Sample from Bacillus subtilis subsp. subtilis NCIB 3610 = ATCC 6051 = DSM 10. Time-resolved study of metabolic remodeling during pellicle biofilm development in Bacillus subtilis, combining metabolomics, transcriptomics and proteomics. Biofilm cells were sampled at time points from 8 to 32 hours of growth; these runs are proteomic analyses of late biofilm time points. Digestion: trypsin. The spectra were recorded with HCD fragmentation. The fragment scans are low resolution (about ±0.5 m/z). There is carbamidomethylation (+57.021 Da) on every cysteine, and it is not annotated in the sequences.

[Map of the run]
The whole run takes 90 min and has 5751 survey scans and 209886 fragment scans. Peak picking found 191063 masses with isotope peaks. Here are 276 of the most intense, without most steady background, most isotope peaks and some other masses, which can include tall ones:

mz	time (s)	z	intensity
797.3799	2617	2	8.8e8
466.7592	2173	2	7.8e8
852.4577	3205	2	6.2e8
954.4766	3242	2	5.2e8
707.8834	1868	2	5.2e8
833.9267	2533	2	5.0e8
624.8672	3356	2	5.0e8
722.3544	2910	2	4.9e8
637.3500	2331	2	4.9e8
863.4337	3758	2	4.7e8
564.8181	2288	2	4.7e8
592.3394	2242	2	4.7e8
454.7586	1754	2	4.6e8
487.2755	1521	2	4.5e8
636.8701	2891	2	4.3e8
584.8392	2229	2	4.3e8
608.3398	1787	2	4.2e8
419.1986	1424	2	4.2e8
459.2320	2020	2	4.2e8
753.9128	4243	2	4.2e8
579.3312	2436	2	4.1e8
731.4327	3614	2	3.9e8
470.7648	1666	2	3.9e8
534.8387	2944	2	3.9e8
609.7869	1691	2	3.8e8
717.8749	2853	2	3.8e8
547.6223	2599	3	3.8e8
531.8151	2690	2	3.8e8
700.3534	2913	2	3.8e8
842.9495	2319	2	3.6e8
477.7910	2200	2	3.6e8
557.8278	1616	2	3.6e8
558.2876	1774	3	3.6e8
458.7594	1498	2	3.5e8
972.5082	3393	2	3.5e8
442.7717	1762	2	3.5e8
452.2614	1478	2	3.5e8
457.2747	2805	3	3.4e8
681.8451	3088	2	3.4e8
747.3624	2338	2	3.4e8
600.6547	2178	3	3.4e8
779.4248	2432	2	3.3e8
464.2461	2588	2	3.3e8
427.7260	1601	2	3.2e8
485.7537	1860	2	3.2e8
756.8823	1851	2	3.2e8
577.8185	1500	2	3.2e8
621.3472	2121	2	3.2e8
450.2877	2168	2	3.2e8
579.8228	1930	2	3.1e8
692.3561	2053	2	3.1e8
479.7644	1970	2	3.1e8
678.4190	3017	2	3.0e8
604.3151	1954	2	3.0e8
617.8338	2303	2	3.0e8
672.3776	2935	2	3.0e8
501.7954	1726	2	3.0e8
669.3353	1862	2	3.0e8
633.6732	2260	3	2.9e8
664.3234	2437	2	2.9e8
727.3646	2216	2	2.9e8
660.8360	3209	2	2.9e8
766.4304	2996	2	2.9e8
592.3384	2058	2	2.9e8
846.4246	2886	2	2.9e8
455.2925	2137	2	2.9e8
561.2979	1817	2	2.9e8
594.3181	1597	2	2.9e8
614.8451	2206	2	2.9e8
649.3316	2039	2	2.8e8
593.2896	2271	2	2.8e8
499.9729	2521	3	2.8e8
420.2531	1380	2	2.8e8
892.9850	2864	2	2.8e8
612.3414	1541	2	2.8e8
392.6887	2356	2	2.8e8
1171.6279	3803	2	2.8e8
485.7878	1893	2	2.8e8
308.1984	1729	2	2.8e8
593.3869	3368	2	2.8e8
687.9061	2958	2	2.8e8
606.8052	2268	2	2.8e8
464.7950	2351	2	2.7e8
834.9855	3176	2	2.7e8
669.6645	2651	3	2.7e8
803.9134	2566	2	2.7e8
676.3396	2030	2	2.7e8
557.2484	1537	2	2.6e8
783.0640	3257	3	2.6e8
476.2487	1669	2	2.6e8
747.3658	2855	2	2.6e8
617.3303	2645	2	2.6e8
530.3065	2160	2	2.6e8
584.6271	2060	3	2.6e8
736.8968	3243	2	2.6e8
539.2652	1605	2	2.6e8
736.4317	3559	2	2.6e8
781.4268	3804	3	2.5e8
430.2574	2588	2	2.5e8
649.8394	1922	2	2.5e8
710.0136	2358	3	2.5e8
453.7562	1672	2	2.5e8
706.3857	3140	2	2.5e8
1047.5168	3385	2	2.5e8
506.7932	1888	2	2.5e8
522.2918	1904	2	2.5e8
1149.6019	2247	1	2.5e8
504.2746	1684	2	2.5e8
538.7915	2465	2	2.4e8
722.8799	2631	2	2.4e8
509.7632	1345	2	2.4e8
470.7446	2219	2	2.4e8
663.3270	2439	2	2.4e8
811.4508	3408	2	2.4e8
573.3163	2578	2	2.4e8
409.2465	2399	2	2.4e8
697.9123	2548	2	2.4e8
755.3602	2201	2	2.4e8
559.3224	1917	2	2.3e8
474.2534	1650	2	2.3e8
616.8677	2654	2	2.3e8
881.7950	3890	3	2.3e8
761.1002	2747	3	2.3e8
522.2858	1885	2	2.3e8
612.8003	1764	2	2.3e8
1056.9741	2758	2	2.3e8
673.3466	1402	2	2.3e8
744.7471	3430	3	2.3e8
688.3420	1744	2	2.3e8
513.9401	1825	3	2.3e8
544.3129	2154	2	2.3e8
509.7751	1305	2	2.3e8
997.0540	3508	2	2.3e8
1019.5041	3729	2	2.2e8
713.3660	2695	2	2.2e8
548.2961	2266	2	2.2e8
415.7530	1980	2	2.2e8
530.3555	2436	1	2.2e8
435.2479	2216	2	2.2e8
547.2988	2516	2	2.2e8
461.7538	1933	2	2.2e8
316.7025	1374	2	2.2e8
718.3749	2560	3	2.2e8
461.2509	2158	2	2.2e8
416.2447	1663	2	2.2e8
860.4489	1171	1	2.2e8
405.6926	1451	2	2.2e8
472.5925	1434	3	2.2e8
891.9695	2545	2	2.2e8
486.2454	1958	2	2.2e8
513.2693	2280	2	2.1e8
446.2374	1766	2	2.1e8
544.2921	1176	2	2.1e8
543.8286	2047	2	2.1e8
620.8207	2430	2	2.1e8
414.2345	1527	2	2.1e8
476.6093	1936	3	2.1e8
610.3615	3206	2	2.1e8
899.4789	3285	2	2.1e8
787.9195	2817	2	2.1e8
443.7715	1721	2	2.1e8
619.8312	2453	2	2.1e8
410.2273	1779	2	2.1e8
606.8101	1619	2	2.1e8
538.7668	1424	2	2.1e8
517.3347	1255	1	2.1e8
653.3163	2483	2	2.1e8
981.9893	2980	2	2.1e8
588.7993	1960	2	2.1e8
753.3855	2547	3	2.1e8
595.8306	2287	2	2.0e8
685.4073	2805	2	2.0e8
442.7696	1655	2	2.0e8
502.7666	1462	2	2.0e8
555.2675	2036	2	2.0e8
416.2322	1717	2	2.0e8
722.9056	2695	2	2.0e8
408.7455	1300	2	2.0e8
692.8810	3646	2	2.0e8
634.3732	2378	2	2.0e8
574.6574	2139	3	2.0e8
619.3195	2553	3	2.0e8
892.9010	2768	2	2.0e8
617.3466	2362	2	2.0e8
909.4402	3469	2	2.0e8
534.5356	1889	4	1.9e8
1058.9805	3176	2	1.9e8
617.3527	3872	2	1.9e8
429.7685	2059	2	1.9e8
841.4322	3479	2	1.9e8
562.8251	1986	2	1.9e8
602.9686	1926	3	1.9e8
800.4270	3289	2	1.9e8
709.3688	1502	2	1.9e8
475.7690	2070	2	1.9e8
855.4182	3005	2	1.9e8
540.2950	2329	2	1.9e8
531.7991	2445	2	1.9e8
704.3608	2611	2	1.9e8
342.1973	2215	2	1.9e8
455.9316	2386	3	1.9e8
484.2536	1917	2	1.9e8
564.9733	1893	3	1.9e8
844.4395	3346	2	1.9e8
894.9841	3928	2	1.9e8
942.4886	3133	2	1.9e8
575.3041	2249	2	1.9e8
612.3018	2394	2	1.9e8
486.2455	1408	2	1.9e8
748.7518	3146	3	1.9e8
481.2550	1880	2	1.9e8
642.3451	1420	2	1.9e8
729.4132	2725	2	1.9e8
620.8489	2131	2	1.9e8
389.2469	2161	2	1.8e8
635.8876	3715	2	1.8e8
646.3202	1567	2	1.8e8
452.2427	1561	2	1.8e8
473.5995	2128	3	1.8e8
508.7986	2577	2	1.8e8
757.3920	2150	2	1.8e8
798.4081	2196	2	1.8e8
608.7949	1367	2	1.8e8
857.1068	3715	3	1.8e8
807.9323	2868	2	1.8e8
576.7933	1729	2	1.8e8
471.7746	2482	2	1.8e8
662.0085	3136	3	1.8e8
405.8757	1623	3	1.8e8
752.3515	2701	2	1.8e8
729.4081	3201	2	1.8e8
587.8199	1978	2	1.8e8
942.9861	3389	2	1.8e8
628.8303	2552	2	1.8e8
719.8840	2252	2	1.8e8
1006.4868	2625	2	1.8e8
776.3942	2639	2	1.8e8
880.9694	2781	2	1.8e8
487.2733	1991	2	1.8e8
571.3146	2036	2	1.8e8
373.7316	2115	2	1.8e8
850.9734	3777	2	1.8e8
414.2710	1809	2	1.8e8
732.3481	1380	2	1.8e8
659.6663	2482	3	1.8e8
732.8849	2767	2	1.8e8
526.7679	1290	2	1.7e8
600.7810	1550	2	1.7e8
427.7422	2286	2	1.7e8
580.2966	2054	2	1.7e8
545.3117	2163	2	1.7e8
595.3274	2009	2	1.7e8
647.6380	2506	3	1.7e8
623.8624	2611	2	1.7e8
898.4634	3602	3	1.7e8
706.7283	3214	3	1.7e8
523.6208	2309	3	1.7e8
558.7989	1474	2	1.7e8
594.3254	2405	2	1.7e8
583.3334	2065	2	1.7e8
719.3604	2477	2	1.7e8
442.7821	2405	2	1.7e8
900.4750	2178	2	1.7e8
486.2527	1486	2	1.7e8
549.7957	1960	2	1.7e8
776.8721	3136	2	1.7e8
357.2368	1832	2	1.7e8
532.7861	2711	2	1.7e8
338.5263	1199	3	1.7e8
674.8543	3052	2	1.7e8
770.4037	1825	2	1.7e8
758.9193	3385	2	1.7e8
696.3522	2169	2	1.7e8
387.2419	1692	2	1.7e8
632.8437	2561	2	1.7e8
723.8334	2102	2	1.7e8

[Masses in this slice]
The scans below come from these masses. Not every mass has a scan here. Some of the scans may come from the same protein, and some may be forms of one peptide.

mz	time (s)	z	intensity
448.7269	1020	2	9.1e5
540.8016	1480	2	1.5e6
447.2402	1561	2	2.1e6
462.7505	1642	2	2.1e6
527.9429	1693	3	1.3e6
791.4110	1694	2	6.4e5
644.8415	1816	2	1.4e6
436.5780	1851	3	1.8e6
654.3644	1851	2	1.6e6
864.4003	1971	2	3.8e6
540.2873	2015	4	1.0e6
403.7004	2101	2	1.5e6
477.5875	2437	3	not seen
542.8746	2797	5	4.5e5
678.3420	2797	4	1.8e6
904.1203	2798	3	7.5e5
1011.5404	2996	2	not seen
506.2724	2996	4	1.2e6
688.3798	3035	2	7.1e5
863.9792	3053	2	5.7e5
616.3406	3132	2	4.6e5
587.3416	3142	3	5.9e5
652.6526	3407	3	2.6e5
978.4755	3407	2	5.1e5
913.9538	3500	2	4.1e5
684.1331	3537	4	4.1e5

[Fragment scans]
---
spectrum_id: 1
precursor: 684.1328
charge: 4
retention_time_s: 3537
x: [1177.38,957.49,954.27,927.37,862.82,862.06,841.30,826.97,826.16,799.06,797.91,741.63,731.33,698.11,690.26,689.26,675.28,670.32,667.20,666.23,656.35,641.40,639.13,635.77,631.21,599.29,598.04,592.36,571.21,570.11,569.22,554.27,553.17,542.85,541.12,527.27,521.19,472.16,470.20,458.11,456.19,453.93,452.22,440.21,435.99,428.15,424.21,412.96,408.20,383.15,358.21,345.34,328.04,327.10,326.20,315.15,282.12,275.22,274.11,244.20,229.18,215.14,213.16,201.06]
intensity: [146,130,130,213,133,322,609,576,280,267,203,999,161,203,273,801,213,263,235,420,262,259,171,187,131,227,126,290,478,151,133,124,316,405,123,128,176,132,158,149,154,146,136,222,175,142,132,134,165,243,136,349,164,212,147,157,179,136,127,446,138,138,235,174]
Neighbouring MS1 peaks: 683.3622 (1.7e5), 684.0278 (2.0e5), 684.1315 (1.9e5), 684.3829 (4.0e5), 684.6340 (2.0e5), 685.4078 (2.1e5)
Candidates:
  VIPAITSEAEAGISLVVHSEALAAEKK (0.90)
Fragment ions:
mz,ion
213.16,b(2)
275.22,y(2)
282.12,a(3)
641.40,y(6)-H2O or y(12) 2+
670.32,b(14) 2+
698.11,y(13) 2+
741.63,y(14) 2+
797.91,y(15) 2+
826.16,b(17) 2+
841.30,y(25) 3+
862.06,y(17) 2+
1177.38,y(23) 2+

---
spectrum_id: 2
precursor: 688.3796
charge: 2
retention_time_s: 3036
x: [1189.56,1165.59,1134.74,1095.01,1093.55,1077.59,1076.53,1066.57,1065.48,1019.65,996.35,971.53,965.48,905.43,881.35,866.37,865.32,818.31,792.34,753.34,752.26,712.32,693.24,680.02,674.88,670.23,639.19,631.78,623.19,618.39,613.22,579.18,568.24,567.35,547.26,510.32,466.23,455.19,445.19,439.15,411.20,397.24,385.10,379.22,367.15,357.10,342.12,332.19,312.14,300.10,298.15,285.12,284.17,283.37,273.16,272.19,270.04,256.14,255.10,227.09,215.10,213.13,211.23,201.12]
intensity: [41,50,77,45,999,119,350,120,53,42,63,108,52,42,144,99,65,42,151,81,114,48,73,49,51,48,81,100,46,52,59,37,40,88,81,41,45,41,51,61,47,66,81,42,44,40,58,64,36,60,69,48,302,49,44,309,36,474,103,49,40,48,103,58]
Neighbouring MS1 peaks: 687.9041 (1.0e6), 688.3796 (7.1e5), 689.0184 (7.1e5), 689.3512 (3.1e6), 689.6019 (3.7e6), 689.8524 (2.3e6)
Candidates:
  WIGNIVNLYGAR (0.99)
Fragment ions:
mz,ion
272.19,a(2)
300.10,b(2)
357.10,b(3)
466.23,y(4)
510.32,y(9) 2+
567.35,b(5)-NH3
568.24,b(5)-NH3 iso1
579.18,y(5)
693.24,y(6)
792.34,y(7)
905.43,y(8)
1019.65,y(9)
1076.53,y(10)
1077.59,y(10) iso1
1189.56,y(11)

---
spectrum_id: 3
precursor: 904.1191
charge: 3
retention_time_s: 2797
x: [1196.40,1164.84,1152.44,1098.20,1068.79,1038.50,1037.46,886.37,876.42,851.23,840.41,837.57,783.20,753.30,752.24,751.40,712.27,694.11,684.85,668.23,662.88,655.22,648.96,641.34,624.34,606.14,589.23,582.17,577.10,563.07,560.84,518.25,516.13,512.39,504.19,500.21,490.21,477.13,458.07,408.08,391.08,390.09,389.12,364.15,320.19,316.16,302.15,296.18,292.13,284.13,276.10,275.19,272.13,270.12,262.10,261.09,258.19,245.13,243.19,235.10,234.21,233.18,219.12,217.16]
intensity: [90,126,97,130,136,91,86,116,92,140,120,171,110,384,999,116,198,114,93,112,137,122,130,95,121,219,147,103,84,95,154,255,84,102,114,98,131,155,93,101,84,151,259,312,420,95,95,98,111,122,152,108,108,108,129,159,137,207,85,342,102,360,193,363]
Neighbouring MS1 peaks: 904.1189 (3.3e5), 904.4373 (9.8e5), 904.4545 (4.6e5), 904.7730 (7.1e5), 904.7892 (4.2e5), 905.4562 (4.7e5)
Candidates:
  TAFVGVHTGHLGFYADWVPHEIEK (0.99)
Fragment ions:
mz,ion
276.10,y(2)
292.13,a(3)
302.15,b(3)-H2O
320.19,b(3)
389.12,y(3)
458.07,b(5)-H2O
500.21,y(4)-H2O
504.19,b(10) 2+
518.25,y(4)
560.84,b(11) 2+
589.23,b(12) 2+
655.22,y(5)
662.88,b(13) 2+
712.27,b(7)
752.24,y(6)
753.30,y(6) iso1
837.57,b(16) 2+
851.23,y(7)
1037.46,y(8)
1068.79,y(18) 2+
1152.44,y(9)
1196.40,y(21) 2+

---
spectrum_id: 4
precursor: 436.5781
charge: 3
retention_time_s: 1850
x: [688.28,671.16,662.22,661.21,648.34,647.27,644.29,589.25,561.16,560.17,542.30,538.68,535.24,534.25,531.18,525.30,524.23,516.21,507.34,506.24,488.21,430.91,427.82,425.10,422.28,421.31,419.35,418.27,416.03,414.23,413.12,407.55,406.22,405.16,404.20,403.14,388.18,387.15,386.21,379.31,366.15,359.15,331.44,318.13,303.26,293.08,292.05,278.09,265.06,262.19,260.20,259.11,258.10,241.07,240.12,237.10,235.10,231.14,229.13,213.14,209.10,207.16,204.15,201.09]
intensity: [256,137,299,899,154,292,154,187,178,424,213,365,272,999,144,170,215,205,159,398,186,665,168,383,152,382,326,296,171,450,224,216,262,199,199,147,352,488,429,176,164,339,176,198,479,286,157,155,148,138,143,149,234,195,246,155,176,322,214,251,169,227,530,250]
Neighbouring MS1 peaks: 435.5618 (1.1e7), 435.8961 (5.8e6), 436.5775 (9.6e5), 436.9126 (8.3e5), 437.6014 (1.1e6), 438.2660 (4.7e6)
Candidates:
  KYELLTEQVGK (0.99)
Fragment ions:
mz,ion
204.15,y(2)
292.05,b(2)
303.26,y(3)
331.44,y(6) 2+
403.14,b(3)-H2O
421.31,b(3)
422.28,b(3) iso1
516.21,b(4)-H2O
534.25,b(4)
535.24,b(4) iso1
560.17,y(5)
561.16,y(5) iso1
647.27,b(5)
648.34,b(5) iso1
661.21,y(6)
662.22,y(6) iso1

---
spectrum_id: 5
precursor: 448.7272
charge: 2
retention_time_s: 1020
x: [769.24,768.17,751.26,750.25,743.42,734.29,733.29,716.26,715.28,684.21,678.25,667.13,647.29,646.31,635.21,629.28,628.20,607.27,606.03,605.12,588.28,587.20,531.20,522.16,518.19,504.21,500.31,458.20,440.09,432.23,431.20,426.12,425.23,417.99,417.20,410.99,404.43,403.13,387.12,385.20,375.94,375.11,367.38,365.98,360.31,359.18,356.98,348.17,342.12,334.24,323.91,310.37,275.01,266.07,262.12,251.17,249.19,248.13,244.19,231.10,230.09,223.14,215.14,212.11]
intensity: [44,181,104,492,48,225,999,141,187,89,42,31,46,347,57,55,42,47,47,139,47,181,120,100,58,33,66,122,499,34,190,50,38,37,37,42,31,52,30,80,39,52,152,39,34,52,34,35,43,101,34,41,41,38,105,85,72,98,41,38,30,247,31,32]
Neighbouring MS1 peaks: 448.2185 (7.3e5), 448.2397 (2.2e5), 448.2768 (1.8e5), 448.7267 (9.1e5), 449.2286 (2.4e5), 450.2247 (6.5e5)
Candidates:
  YSDRLDK (0.99)
Fragment ions:
mz,ion
223.14,a(2)
251.17,b(2)
262.12,y(2)
365.98,b(3)
367.38,y(6) 2+
375.11,y(3)
440.09,parent-H2O 2+
504.21,b(4)-H2O
522.16,b(4)
531.20,y(4)
607.27,a(5)
629.28,y(5)-NH3
635.21,b(5)
646.31,y(5)
647.29,y(5) iso1
715.28,y(6)-H2O
733.29,y(6)
734.29,y(6) iso1
750.25,b(6)
751.26,b(6) iso1

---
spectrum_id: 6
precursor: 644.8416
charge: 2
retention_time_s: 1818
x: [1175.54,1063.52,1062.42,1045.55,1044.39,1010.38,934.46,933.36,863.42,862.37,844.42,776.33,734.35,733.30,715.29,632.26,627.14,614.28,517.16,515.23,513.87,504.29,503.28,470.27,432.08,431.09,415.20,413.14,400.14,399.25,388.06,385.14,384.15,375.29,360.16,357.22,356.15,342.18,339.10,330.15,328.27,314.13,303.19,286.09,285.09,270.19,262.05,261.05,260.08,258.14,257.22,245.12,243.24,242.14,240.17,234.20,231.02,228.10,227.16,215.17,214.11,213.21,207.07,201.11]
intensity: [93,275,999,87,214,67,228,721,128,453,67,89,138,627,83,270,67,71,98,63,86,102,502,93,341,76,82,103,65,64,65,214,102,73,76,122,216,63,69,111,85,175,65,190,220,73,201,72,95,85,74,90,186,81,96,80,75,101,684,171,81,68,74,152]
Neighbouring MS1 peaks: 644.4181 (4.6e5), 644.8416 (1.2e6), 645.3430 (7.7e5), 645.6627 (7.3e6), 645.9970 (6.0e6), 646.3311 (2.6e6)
Candidates:
  LLEAETEAGISR (0.99)
Fragment ions:
mz,ion
227.16,b(2)
245.12,y(2)-NH3
262.05,y(2)
328.27,a(3)
339.10,b(3)-NH3
356.15,b(3)
375.29,y(3)
399.25,a(4)
415.20,y(4)-NH3
432.08,y(4)
503.28,y(5)
504.29,y(5) iso1
614.28,y(6)-H2O
632.26,y(6)
715.29,y(7)-H2O
733.30,y(7)
734.35,y(7) iso1
844.42,y(8)-H2O
862.37,y(8)
863.42,y(8) iso1
933.36,y(9)
934.46,y(9) iso1
1044.39,y(10)-H2O
1045.55,y(10)-H2O iso1
1062.42,y(10)
1063.52,y(10) iso1
1175.54,y(11)

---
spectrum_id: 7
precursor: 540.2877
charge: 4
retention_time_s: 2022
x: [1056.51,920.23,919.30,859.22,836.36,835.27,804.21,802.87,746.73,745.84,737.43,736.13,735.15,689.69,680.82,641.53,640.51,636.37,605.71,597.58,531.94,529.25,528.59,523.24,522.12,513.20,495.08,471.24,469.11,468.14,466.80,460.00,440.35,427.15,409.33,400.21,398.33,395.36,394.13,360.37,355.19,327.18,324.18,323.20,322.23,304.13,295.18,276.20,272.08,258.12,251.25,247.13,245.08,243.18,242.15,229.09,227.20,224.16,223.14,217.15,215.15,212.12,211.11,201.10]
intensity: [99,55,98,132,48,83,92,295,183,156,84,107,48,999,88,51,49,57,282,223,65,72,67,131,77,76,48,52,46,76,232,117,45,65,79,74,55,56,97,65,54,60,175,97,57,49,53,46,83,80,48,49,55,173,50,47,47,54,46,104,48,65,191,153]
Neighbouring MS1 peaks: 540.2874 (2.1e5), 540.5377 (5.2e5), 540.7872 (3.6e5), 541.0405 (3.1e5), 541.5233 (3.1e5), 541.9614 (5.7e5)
Candidates:
  TVGSPLLLPSHHDCMIKPR (0.99)
Fragment ions:
mz,ion
201.10,b(2)
258.12,b(3)
272.08,y(2)
327.18,b(4)-H2O
400.21,y(3)
460.00,y(11) 3+ or y(7) 2+
513.20,y(4)
597.58,y(9) 2+
689.69,y(11) 2+
745.84,y(12) 2+
802.87,y(13) 2+
804.21,y(6)
859.22,y(14) 2+
919.30,y(7)
920.23,y(7) iso1
1056.51,y(8)

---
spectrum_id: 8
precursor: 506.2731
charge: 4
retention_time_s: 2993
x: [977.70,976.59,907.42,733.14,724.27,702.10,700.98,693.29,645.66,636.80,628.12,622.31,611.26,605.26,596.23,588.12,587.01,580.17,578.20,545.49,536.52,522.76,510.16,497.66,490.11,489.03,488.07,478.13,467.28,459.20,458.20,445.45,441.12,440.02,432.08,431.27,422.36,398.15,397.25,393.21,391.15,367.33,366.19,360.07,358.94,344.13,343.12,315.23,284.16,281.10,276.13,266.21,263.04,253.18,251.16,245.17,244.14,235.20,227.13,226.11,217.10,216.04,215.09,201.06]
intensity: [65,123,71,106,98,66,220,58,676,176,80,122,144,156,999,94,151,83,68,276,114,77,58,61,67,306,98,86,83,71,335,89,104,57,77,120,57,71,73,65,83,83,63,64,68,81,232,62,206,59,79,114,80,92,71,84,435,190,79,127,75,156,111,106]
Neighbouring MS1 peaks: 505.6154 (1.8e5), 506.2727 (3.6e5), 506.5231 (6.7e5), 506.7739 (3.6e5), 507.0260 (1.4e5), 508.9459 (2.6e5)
Candidates:
  NEVDFQVTIDHLTLLHK (0.99)
Fragment ions:
mz,ion
216.04,a(2)
226.11,b(2)-H2O
244.14,b(2)
266.21,y(2)-H2O
284.16,y(2)
315.23,a(3)
343.12,b(3)
367.33,b(6) 2+
397.25,y(3)
441.12,b(4)-NH3
458.20,b(4)
459.20,b(4) iso1
467.28,b(8) 2+
489.03,y(8) 2+
536.52,y(9)-H2O 2+
545.49,y(9) 2+
587.01,y(10)-H2O 2+
596.23,y(10) 2+
605.26,b(5)
611.26,y(5)
645.66,y(11) 2+
976.59,y(8)
977.70,y(8) iso1

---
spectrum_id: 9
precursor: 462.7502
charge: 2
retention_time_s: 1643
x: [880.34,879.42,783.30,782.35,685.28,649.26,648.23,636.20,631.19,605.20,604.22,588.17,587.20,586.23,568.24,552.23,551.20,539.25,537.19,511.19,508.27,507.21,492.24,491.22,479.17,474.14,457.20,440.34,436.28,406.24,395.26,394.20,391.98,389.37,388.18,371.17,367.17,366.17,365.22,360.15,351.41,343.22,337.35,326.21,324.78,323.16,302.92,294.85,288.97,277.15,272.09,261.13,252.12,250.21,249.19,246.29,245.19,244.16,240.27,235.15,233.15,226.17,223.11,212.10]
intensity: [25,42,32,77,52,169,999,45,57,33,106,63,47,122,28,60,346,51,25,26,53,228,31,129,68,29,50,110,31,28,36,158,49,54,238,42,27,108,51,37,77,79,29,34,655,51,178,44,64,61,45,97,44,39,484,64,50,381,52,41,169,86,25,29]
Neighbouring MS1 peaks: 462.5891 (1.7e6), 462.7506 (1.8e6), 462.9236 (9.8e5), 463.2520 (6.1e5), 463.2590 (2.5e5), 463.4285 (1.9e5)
Candidates:
  LYPYVNR (0.85)
Fragment ions:
mz,ion
249.19,a(2)
272.09,y(2)-NH3
277.15,b(2)
288.97,y(2)
324.78,y(5) 2+
371.17,y(3)-NH3
388.18,y(3)
389.37,y(3) iso1
537.19,b(4)
551.20,y(4)
552.23,y(4) iso1
631.19,y(5)-NH3
636.20,b(5)
648.23,y(5)
649.26,y(5) iso1

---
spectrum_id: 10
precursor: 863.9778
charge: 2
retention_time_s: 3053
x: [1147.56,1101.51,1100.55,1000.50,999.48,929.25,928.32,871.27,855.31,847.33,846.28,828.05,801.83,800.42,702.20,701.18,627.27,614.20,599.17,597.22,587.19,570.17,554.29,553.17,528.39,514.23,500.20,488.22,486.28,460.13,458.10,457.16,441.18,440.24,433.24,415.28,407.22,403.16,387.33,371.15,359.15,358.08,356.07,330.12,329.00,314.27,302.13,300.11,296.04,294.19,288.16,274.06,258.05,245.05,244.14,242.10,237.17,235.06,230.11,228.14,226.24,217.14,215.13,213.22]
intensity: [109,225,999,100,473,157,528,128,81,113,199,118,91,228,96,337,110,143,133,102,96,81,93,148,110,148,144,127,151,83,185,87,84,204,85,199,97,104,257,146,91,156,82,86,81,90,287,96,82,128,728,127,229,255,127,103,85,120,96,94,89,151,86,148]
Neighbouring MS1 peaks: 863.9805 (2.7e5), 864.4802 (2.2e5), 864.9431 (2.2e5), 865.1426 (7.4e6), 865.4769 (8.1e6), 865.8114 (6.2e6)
Candidates:
  VLGPFITAGAVSPNDLR (0.99)
Fragment ions:
mz,ion
213.22,b(2)
242.10,a(3)
288.16,y(2)
403.16,y(3)
486.28,a(5)
500.20,y(4)-NH3 or y(10) 2+
514.23,b(5)
597.22,y(5)-NH3
614.20,y(5)
627.27,b(6)
701.18,y(6)
702.20,y(6) iso1
800.42,y(7)
871.27,y(8)
928.32,y(9)
929.25,y(9) iso1
999.48,y(10)
1000.50,y(10) iso1
1100.55,y(11)
1101.51,y(11) iso1

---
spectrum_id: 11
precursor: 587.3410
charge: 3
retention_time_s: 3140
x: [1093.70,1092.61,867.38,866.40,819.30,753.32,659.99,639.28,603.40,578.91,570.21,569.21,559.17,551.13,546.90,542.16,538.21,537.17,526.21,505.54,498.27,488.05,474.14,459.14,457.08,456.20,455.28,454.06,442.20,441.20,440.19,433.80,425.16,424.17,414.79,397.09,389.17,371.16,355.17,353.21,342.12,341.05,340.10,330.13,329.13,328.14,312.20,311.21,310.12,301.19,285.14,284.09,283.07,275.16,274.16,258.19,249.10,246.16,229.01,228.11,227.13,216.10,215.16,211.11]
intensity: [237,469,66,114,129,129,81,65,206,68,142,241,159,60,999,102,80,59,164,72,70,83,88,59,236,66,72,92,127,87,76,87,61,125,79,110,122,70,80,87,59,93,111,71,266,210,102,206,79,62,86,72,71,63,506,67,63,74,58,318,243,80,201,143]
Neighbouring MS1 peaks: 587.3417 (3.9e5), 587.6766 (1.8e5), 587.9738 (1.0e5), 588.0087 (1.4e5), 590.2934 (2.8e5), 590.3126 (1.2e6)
Candidates:
  LNTLLLPELNIHDVR (0.99)
Fragment ions:
mz,ion
211.11,b(2)-NH3
228.11,b(2)
274.16,y(2)
301.19,a(3)
329.13,b(3)
371.16,y(3)-H2O
389.17,y(3)
424.17,b(4)-H2O
433.80,y(7) 2+
442.20,b(4)
498.27,y(8) 2+
526.21,y(4)
546.90,y(9) 2+
603.40,y(10) 2+
639.28,y(5)
659.99,y(11) 2+
753.32,y(6)
866.40,y(7)
867.38,y(7) iso1
1092.61,y(9)
1093.70,y(9) iso1

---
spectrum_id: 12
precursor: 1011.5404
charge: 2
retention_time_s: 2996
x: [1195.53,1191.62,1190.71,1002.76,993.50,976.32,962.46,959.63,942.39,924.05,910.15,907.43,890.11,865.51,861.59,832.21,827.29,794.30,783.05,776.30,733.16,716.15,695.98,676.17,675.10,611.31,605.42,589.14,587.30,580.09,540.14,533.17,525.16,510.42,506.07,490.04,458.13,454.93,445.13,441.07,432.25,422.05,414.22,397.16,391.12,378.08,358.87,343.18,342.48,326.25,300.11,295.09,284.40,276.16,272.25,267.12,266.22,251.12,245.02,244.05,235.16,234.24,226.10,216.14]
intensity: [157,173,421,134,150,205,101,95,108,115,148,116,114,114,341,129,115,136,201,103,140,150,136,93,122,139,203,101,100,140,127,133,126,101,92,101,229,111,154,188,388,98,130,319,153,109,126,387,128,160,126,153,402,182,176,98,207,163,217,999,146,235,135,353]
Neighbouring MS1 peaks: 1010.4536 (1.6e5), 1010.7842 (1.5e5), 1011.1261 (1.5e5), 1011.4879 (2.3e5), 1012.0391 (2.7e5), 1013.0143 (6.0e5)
Same neutral mass as scan 8, in a different charge state and at about the same time. The peaks in common include that scan's b(2), b(3), b(4), b(5), y(2), y(3) and y(5).
Candidates:
  NEVDFQVTIDHLTLLHK (0.99)
Fragment ions:
mz,ion
216.14,a(2)
226.10,b(2)-H2O
244.05,b(2)
266.22,y(2)-H2O
284.40,y(2)
326.25,b(3)-NH3
343.18,b(3)
397.16,y(3)
441.07,b(4)-NH3
458.13,b(4)
510.42,y(4)
587.30,b(5)-H2O
605.42,b(5)
611.31,y(5)
733.16,b(6)
783.05,y(13) 2+
832.21,b(7)
861.59,y(7)
890.11,y(15) 2+
1002.76,parent-H2O 2+
1190.71,y(10)
1191.62,y(10) iso1

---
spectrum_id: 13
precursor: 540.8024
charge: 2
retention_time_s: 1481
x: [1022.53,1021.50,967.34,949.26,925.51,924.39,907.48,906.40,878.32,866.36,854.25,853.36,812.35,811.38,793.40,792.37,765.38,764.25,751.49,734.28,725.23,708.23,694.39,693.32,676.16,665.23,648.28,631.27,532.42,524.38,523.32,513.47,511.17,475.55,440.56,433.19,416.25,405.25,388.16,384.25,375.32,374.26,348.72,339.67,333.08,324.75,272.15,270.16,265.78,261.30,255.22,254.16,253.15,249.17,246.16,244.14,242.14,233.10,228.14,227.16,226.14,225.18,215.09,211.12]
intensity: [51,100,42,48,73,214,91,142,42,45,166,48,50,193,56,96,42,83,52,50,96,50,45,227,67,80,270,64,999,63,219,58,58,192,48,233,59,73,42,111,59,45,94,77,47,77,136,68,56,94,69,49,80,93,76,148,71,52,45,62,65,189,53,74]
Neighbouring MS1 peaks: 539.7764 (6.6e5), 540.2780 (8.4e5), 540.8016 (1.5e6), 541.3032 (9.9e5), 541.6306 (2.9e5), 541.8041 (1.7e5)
Relative to scan 9, the neutral mass is about 156.10 Da heavier. The peaks in common include that scan's y(3), y(5) and y(5) 2+. Moved by the same mass: that scan's b(2) to 433.19 (b(3) here), b(4) to 693.32 (b(5) here), b(5) to 792.37 (b(6) here).
Candidates:
  RLYPYVNR (0.99)
Fragment ions:
mz,ion
242.14,a(2)
253.15,b(2)-NH3
270.16,b(2)
272.15,y(2)-NH3
324.75,y(5) 2+
388.16,y(3)
405.25,a(3)
416.25,b(3)-NH3
433.19,b(3)
631.27,y(5)-NH3
648.28,y(5)
693.32,b(5)
694.39,b(5) iso1
792.37,b(6)
793.40,b(6) iso1
811.38,y(6)
812.35,y(6) iso1
906.40,b(7)
907.48,b(7) iso1
924.39,y(7)
925.51,y(7) iso1

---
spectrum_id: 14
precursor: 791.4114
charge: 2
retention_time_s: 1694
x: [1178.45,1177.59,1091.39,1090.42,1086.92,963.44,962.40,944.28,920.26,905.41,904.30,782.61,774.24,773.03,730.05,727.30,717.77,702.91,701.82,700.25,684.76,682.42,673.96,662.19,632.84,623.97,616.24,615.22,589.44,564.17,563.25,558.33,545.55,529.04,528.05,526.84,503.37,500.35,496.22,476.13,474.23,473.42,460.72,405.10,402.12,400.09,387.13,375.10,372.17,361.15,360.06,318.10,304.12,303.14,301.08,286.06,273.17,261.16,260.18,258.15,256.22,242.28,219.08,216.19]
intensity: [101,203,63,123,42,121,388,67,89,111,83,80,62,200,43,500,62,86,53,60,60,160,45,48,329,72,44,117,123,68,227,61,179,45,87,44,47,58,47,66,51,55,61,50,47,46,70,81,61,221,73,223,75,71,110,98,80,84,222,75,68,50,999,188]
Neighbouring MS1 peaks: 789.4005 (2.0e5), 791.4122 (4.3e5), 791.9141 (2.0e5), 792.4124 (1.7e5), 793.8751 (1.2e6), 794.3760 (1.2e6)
Candidates:
  FAVSSKGDQVSDTLK (0.99)
Fragment ions:
mz,ion
219.08,b(2)
260.18,y(2)
301.08,b(3)-NH3
318.10,b(3)
361.15,y(3)
387.13,b(4)-H2O
405.10,b(4)
476.13,y(4)
563.25,y(5)
564.17,y(5) iso1
589.44,y(11) 2+
632.84,y(12) 2+
682.42,y(13) 2+
717.77,y(14) 2+
782.61,parent-H2O 2+
905.41,y(8)
920.26,b(9)
962.40,y(9)
963.44,y(9) iso1
1090.42,y(10)
1091.39,y(10) iso1
1177.59,y(11)
1178.45,y(11) iso1

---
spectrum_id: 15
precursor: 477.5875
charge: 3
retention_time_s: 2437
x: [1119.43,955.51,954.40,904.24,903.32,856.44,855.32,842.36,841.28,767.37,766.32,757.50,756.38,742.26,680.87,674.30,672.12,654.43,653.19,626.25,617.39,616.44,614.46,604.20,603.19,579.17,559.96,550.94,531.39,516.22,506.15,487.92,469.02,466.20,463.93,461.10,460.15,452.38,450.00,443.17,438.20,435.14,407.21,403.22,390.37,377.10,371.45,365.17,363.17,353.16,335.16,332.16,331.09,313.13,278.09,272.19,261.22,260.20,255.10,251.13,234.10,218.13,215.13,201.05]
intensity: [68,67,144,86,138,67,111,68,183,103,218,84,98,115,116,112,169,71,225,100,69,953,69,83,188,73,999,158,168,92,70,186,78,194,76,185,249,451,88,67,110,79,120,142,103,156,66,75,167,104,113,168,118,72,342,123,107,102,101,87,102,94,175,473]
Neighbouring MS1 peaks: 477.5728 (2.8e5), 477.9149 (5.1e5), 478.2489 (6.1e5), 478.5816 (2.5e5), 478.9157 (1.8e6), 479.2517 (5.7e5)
Candidates:
  AIQLAEMASINNR (0.95)
Fragment ions:
mz,ion
272.19,y(2)-NH3
313.13,b(3)
403.22,y(3) or y(7) 2+
516.22,y(4)
559.96,y(10) 2+
603.19,y(5)
604.20,y(5) iso1
626.25,b(6)
674.30,y(6)

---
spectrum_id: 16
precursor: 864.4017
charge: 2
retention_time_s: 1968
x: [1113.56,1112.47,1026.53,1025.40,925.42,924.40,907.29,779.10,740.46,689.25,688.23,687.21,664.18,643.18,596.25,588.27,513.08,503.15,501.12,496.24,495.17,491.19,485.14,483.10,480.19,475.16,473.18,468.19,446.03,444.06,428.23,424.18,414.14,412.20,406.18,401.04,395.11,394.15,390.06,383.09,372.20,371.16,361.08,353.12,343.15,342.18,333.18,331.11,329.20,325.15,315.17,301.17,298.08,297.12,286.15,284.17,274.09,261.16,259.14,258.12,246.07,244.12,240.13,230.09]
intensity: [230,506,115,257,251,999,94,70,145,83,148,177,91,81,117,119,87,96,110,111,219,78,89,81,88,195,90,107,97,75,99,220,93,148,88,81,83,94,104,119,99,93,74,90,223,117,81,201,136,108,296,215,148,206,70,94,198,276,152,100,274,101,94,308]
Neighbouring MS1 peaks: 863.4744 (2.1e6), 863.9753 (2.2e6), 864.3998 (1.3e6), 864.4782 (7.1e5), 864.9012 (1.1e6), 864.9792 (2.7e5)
Candidates:
  GDGLCLSTPSGSTAYNK (0.99)
Fragment ions:
mz,ion
230.09,b(3)
244.12,y(2)-NH3
261.16,y(2)
315.17,a(4)
325.15,b(4)-H2O
343.15,b(4)
406.18,y(3)-H2O
414.14,y(8) 2+
424.18,y(3)
475.16,a(5)
485.14,b(5)-H2O
495.17,y(4)
503.15,b(5)
588.27,a(6)
596.25,y(5)
740.46,y(7)
924.40,y(9)
925.42,y(9) iso1
1025.40,y(10)
1026.53,y(10) iso1
1112.47,y(11)
1113.56,y(11) iso1

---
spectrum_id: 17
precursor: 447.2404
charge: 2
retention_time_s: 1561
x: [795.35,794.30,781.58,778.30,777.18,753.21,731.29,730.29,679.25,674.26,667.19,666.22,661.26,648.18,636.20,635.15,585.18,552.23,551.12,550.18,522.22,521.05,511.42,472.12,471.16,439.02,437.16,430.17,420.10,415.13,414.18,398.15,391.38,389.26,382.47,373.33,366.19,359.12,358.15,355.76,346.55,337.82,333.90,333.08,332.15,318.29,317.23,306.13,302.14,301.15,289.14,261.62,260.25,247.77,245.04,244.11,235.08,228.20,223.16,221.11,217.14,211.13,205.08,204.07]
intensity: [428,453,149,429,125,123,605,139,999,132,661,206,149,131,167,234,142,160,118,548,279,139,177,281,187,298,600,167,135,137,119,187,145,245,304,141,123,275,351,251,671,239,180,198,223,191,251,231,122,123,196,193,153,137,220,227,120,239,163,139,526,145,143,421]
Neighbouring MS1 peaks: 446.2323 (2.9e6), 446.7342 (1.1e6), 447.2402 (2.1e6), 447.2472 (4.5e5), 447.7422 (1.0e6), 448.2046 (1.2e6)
Candidates:
  VQDSFIGK (0.98)
Fragment ions:
mz,ion
204.07,y(2)
211.13,b(2)-NH3
228.20,b(2)
317.23,y(3)
430.17,b(4)
666.22,y(6)
730.29,b(7)-NH3
794.30,y(7)

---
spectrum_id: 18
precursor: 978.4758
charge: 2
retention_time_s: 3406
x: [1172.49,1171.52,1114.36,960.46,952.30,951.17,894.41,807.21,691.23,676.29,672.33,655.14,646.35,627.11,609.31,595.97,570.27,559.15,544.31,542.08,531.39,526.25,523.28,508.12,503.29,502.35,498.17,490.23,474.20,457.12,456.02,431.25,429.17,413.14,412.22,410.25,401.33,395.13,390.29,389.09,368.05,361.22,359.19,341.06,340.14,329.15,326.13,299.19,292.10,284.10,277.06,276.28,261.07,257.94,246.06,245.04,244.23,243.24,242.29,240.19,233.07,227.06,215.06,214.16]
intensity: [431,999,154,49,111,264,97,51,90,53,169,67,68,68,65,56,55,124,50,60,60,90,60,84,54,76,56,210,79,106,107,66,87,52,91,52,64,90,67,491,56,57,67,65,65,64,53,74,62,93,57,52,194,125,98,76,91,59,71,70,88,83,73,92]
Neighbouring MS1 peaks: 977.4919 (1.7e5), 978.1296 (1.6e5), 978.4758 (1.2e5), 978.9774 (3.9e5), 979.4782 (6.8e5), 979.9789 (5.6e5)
Candidates:
  MEQIGLIGYGSMADMIAR (0.99)
Fragment ions:
mz,ion
233.07,a(2)
246.06,y(2)
261.07,b(2)
359.19,y(3)
361.22,a(3)
389.09,b(3)
390.29,b(3) iso1
474.20,a(4)
490.23,y(4)
542.08,b(5)-NH3
559.15,b(5)
672.33,b(6)
676.29,y(6)
807.21,y(7)
894.41,y(8)
1114.36,y(10)
1171.52,y(11)
1172.49,y(11) iso1

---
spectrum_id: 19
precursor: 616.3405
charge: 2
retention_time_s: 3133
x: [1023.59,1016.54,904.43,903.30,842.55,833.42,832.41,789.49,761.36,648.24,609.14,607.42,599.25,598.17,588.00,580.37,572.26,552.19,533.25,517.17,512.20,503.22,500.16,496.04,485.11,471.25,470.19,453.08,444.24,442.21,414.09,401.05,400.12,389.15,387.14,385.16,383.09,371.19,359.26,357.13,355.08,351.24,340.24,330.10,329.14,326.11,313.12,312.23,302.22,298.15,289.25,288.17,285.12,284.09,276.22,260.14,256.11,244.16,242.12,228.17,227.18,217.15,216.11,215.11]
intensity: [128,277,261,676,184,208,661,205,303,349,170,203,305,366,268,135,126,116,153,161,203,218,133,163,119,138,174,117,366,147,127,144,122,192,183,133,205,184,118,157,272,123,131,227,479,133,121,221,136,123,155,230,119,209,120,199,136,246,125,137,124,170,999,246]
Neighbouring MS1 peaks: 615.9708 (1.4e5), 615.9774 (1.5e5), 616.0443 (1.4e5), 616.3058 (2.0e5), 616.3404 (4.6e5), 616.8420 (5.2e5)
Candidates:
  TNLAALMQELK (0.99)
Fragment ions:
mz,ion
216.11,b(2)
242.12,y(2)-H2O
260.14,y(2)
329.14,b(3)
371.19,y(3)-H2O
383.09,b(4)-NH3
389.15,y(3)
400.12,b(4)
517.17,y(4)
607.42,parent-H2O 2+
648.24,y(5)
761.36,y(6)
832.41,y(7)
833.42,y(7) iso1
903.30,y(8)
904.43,y(8) iso1
1016.54,y(9)

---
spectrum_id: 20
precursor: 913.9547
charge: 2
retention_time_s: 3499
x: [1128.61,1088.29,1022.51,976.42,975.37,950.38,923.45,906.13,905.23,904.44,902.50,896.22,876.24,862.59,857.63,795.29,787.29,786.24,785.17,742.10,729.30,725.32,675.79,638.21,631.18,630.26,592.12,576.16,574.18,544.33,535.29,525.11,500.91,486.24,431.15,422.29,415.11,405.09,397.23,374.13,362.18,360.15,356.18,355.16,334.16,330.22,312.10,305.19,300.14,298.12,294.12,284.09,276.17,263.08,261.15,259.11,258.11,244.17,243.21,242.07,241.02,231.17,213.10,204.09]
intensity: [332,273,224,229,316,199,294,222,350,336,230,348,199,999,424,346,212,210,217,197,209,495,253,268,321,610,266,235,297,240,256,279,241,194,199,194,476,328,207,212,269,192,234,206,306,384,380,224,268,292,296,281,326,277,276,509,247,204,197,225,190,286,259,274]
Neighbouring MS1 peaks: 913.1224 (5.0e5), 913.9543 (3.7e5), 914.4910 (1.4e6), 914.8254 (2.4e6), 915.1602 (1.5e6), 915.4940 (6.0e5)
Candidates:
  EEAFDFLIHSLYGTGK (0.99)
Fragment ions:
mz,ion
204.09,y(2)
231.17,a(2)
241.02,b(2)-H2O
259.11,b(2)
305.19,y(3)
312.10,b(3)-H2O
330.22,b(3)
362.18,y(4)
525.11,y(5)
574.18,b(5)-H2O
592.12,b(5)
638.21,y(6)
675.79,y(12) 2+
725.32,y(7)
785.17,y(14) 2+
862.59,y(8)
905.23,parent-H2O 2+
975.37,y(9)
976.42,y(9) iso1

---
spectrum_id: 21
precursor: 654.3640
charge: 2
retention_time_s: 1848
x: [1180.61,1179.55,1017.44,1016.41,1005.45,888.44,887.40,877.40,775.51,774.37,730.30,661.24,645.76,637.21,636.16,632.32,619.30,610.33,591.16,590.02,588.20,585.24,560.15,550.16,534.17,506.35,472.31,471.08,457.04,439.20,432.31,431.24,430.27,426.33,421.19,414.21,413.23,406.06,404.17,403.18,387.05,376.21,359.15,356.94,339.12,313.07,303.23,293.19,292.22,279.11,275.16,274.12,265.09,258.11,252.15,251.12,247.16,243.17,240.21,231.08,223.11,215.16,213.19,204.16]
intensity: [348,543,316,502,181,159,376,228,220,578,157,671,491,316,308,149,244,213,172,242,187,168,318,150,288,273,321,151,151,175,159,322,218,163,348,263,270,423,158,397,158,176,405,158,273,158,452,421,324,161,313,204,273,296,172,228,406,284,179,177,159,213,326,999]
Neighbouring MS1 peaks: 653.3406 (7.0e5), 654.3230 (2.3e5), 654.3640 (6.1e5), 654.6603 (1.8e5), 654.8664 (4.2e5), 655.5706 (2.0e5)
Same neutral mass as scan 4, at another charge and at about the same time. Recurring here: that scan's b(2), b(3), b(4), y(2), y(3), y(5) and y(6).
Candidates:
  KYELLTEQVGK (0.99)
Fragment ions:
mz,ion
204.16,y(2)
274.12,b(2)-H2O
275.16,b(2)-NH3
292.22,b(2)
303.23,y(3)
403.18,b(3)-H2O
413.23,y(4)-H2O
421.19,b(3)
431.24,y(4)
506.35,a(4)
534.17,b(4)
560.15,y(5)
661.24,y(6)
730.30,b(6)-H2O
774.37,y(7)
775.51,y(7) iso1
877.40,b(7)
887.40,y(8)
888.44,y(8) iso1
1005.45,b(8)
1016.41,y(9)
1017.44,y(9) iso1
1179.55,y(10)
1180.61,y(10) iso1

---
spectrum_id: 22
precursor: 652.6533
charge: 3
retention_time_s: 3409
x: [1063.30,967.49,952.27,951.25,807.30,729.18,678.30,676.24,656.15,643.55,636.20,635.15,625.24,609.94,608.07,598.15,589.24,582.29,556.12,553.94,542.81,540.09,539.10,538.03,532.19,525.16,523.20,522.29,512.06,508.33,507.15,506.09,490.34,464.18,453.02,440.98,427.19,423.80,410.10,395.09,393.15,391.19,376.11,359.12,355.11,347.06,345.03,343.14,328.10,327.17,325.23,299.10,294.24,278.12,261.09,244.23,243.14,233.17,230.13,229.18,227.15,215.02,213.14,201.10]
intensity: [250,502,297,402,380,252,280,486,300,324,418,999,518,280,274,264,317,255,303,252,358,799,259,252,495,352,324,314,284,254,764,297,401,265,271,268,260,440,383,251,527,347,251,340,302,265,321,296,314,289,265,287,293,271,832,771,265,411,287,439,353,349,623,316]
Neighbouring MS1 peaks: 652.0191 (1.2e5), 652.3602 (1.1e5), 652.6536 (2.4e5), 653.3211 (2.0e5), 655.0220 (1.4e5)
Same neutral mass as scan 18, in a different charge state and at about the same time. Recurring here: scan 18's b(2), y(3), y(4), y(6) and y(7).
Candidates:
  MEQIGLIGYGSMADMIAR (0.90)
Fragment ions:
mz,ion
261.09,b(2)
359.12,y(3)
490.34,y(4)
532.19,b(10) 2+
676.24,y(6)
807.30,y(7)
951.25,y(9)
952.27,y(9) iso1

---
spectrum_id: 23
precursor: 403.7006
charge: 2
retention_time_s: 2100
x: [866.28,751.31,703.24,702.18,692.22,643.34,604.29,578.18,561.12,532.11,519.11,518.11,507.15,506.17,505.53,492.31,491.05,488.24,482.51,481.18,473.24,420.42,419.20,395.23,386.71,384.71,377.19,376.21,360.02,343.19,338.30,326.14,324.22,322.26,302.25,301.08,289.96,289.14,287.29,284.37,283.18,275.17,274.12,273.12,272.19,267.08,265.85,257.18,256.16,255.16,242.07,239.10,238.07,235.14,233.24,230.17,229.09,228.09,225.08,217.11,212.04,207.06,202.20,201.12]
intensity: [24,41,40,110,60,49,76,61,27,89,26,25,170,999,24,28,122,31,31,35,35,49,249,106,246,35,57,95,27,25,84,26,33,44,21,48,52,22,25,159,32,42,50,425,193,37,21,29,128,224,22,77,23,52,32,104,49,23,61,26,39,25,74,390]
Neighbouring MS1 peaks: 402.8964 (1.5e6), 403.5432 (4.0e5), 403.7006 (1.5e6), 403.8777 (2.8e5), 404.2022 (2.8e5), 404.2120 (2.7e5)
Candidates: no peptide assigned

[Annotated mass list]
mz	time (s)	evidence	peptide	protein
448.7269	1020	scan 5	YSDRLDK	ppnKA
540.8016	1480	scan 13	RLYPYVNR	proG
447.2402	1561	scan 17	VQDSFIGK	ppnKA
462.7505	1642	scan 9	LYPYVNR	proG
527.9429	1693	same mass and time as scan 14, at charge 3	FAVSSKGDQVSDTLK	ppnKA
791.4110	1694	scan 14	FAVSSKGDQVSDTLK	ppnKA
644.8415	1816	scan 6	LLEAETEAGISR	proG
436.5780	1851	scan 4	KYELLTEQVGK	proG
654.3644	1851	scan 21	KYELLTEQVGK	proG
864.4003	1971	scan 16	GDGLCLSTPSGSTAYNK	ppnKA
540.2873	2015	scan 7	TVGSPLLLPSHHDCMIKPR	ppnKA
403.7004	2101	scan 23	unassigned	-
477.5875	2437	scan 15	AIQLAEMASINNR	ppnKA
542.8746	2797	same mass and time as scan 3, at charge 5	TAFVGVHTGHLGFYADWVPHEIEK	ppnKA
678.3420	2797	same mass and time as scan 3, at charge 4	TAFVGVHTGHLGFYADWVPHEIEK	ppnKA
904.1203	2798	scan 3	TAFVGVHTGHLGFYADWVPHEIEK	ppnKA
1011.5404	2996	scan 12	NEVDFQVTIDHLTLLHK	ppnKA
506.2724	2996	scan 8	NEVDFQVTIDHLTLLHK	ppnKA
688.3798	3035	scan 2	WIGNIVNLYGAR	xkdE
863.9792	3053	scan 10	VLGPFITAGAVSPNDLR	xkdE
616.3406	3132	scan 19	TNLAALMQELK	xkdE
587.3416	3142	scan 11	LNTLLLPELNIHDVR	xkdE
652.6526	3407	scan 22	MEQIGLIGYGSMADMIAR	proG
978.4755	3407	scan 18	MEQIGLIGYGSMADMIAR	proG
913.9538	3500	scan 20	EEAFDFLIHSLYGTGK	proG
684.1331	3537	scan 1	VIPAITSEAEAGISLVVHSEALAAEKK	proG

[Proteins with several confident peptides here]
- Scans 1, 4, 6, 9, 13, 18, 20, 21 and 22: 7 peptides of Pyrroline-5-carboxylate reductase 3 (proG, Q00777). These scans cover residues 1-18, 82-89, 104-142, 197-212 and 260-270 of its 272 residues.
- Scans 2, 10, 11 and 19: 4 peptides of Phage-like element PBSX protein XkdE (xkdE, P54325). These scans cover residues 241-252, 399-413, 430-446 and 476-486 of its 495 residues.
- Scans 3, 5, 7, 8, 12, 14, 15, 16 and 17: 8 peptides of NAD kinase 1 (ppnKA, O31612). These scans cover residues 3-17, 55-85, 149-165, 178-190, 194-229 and 257-264 of its 266 residues.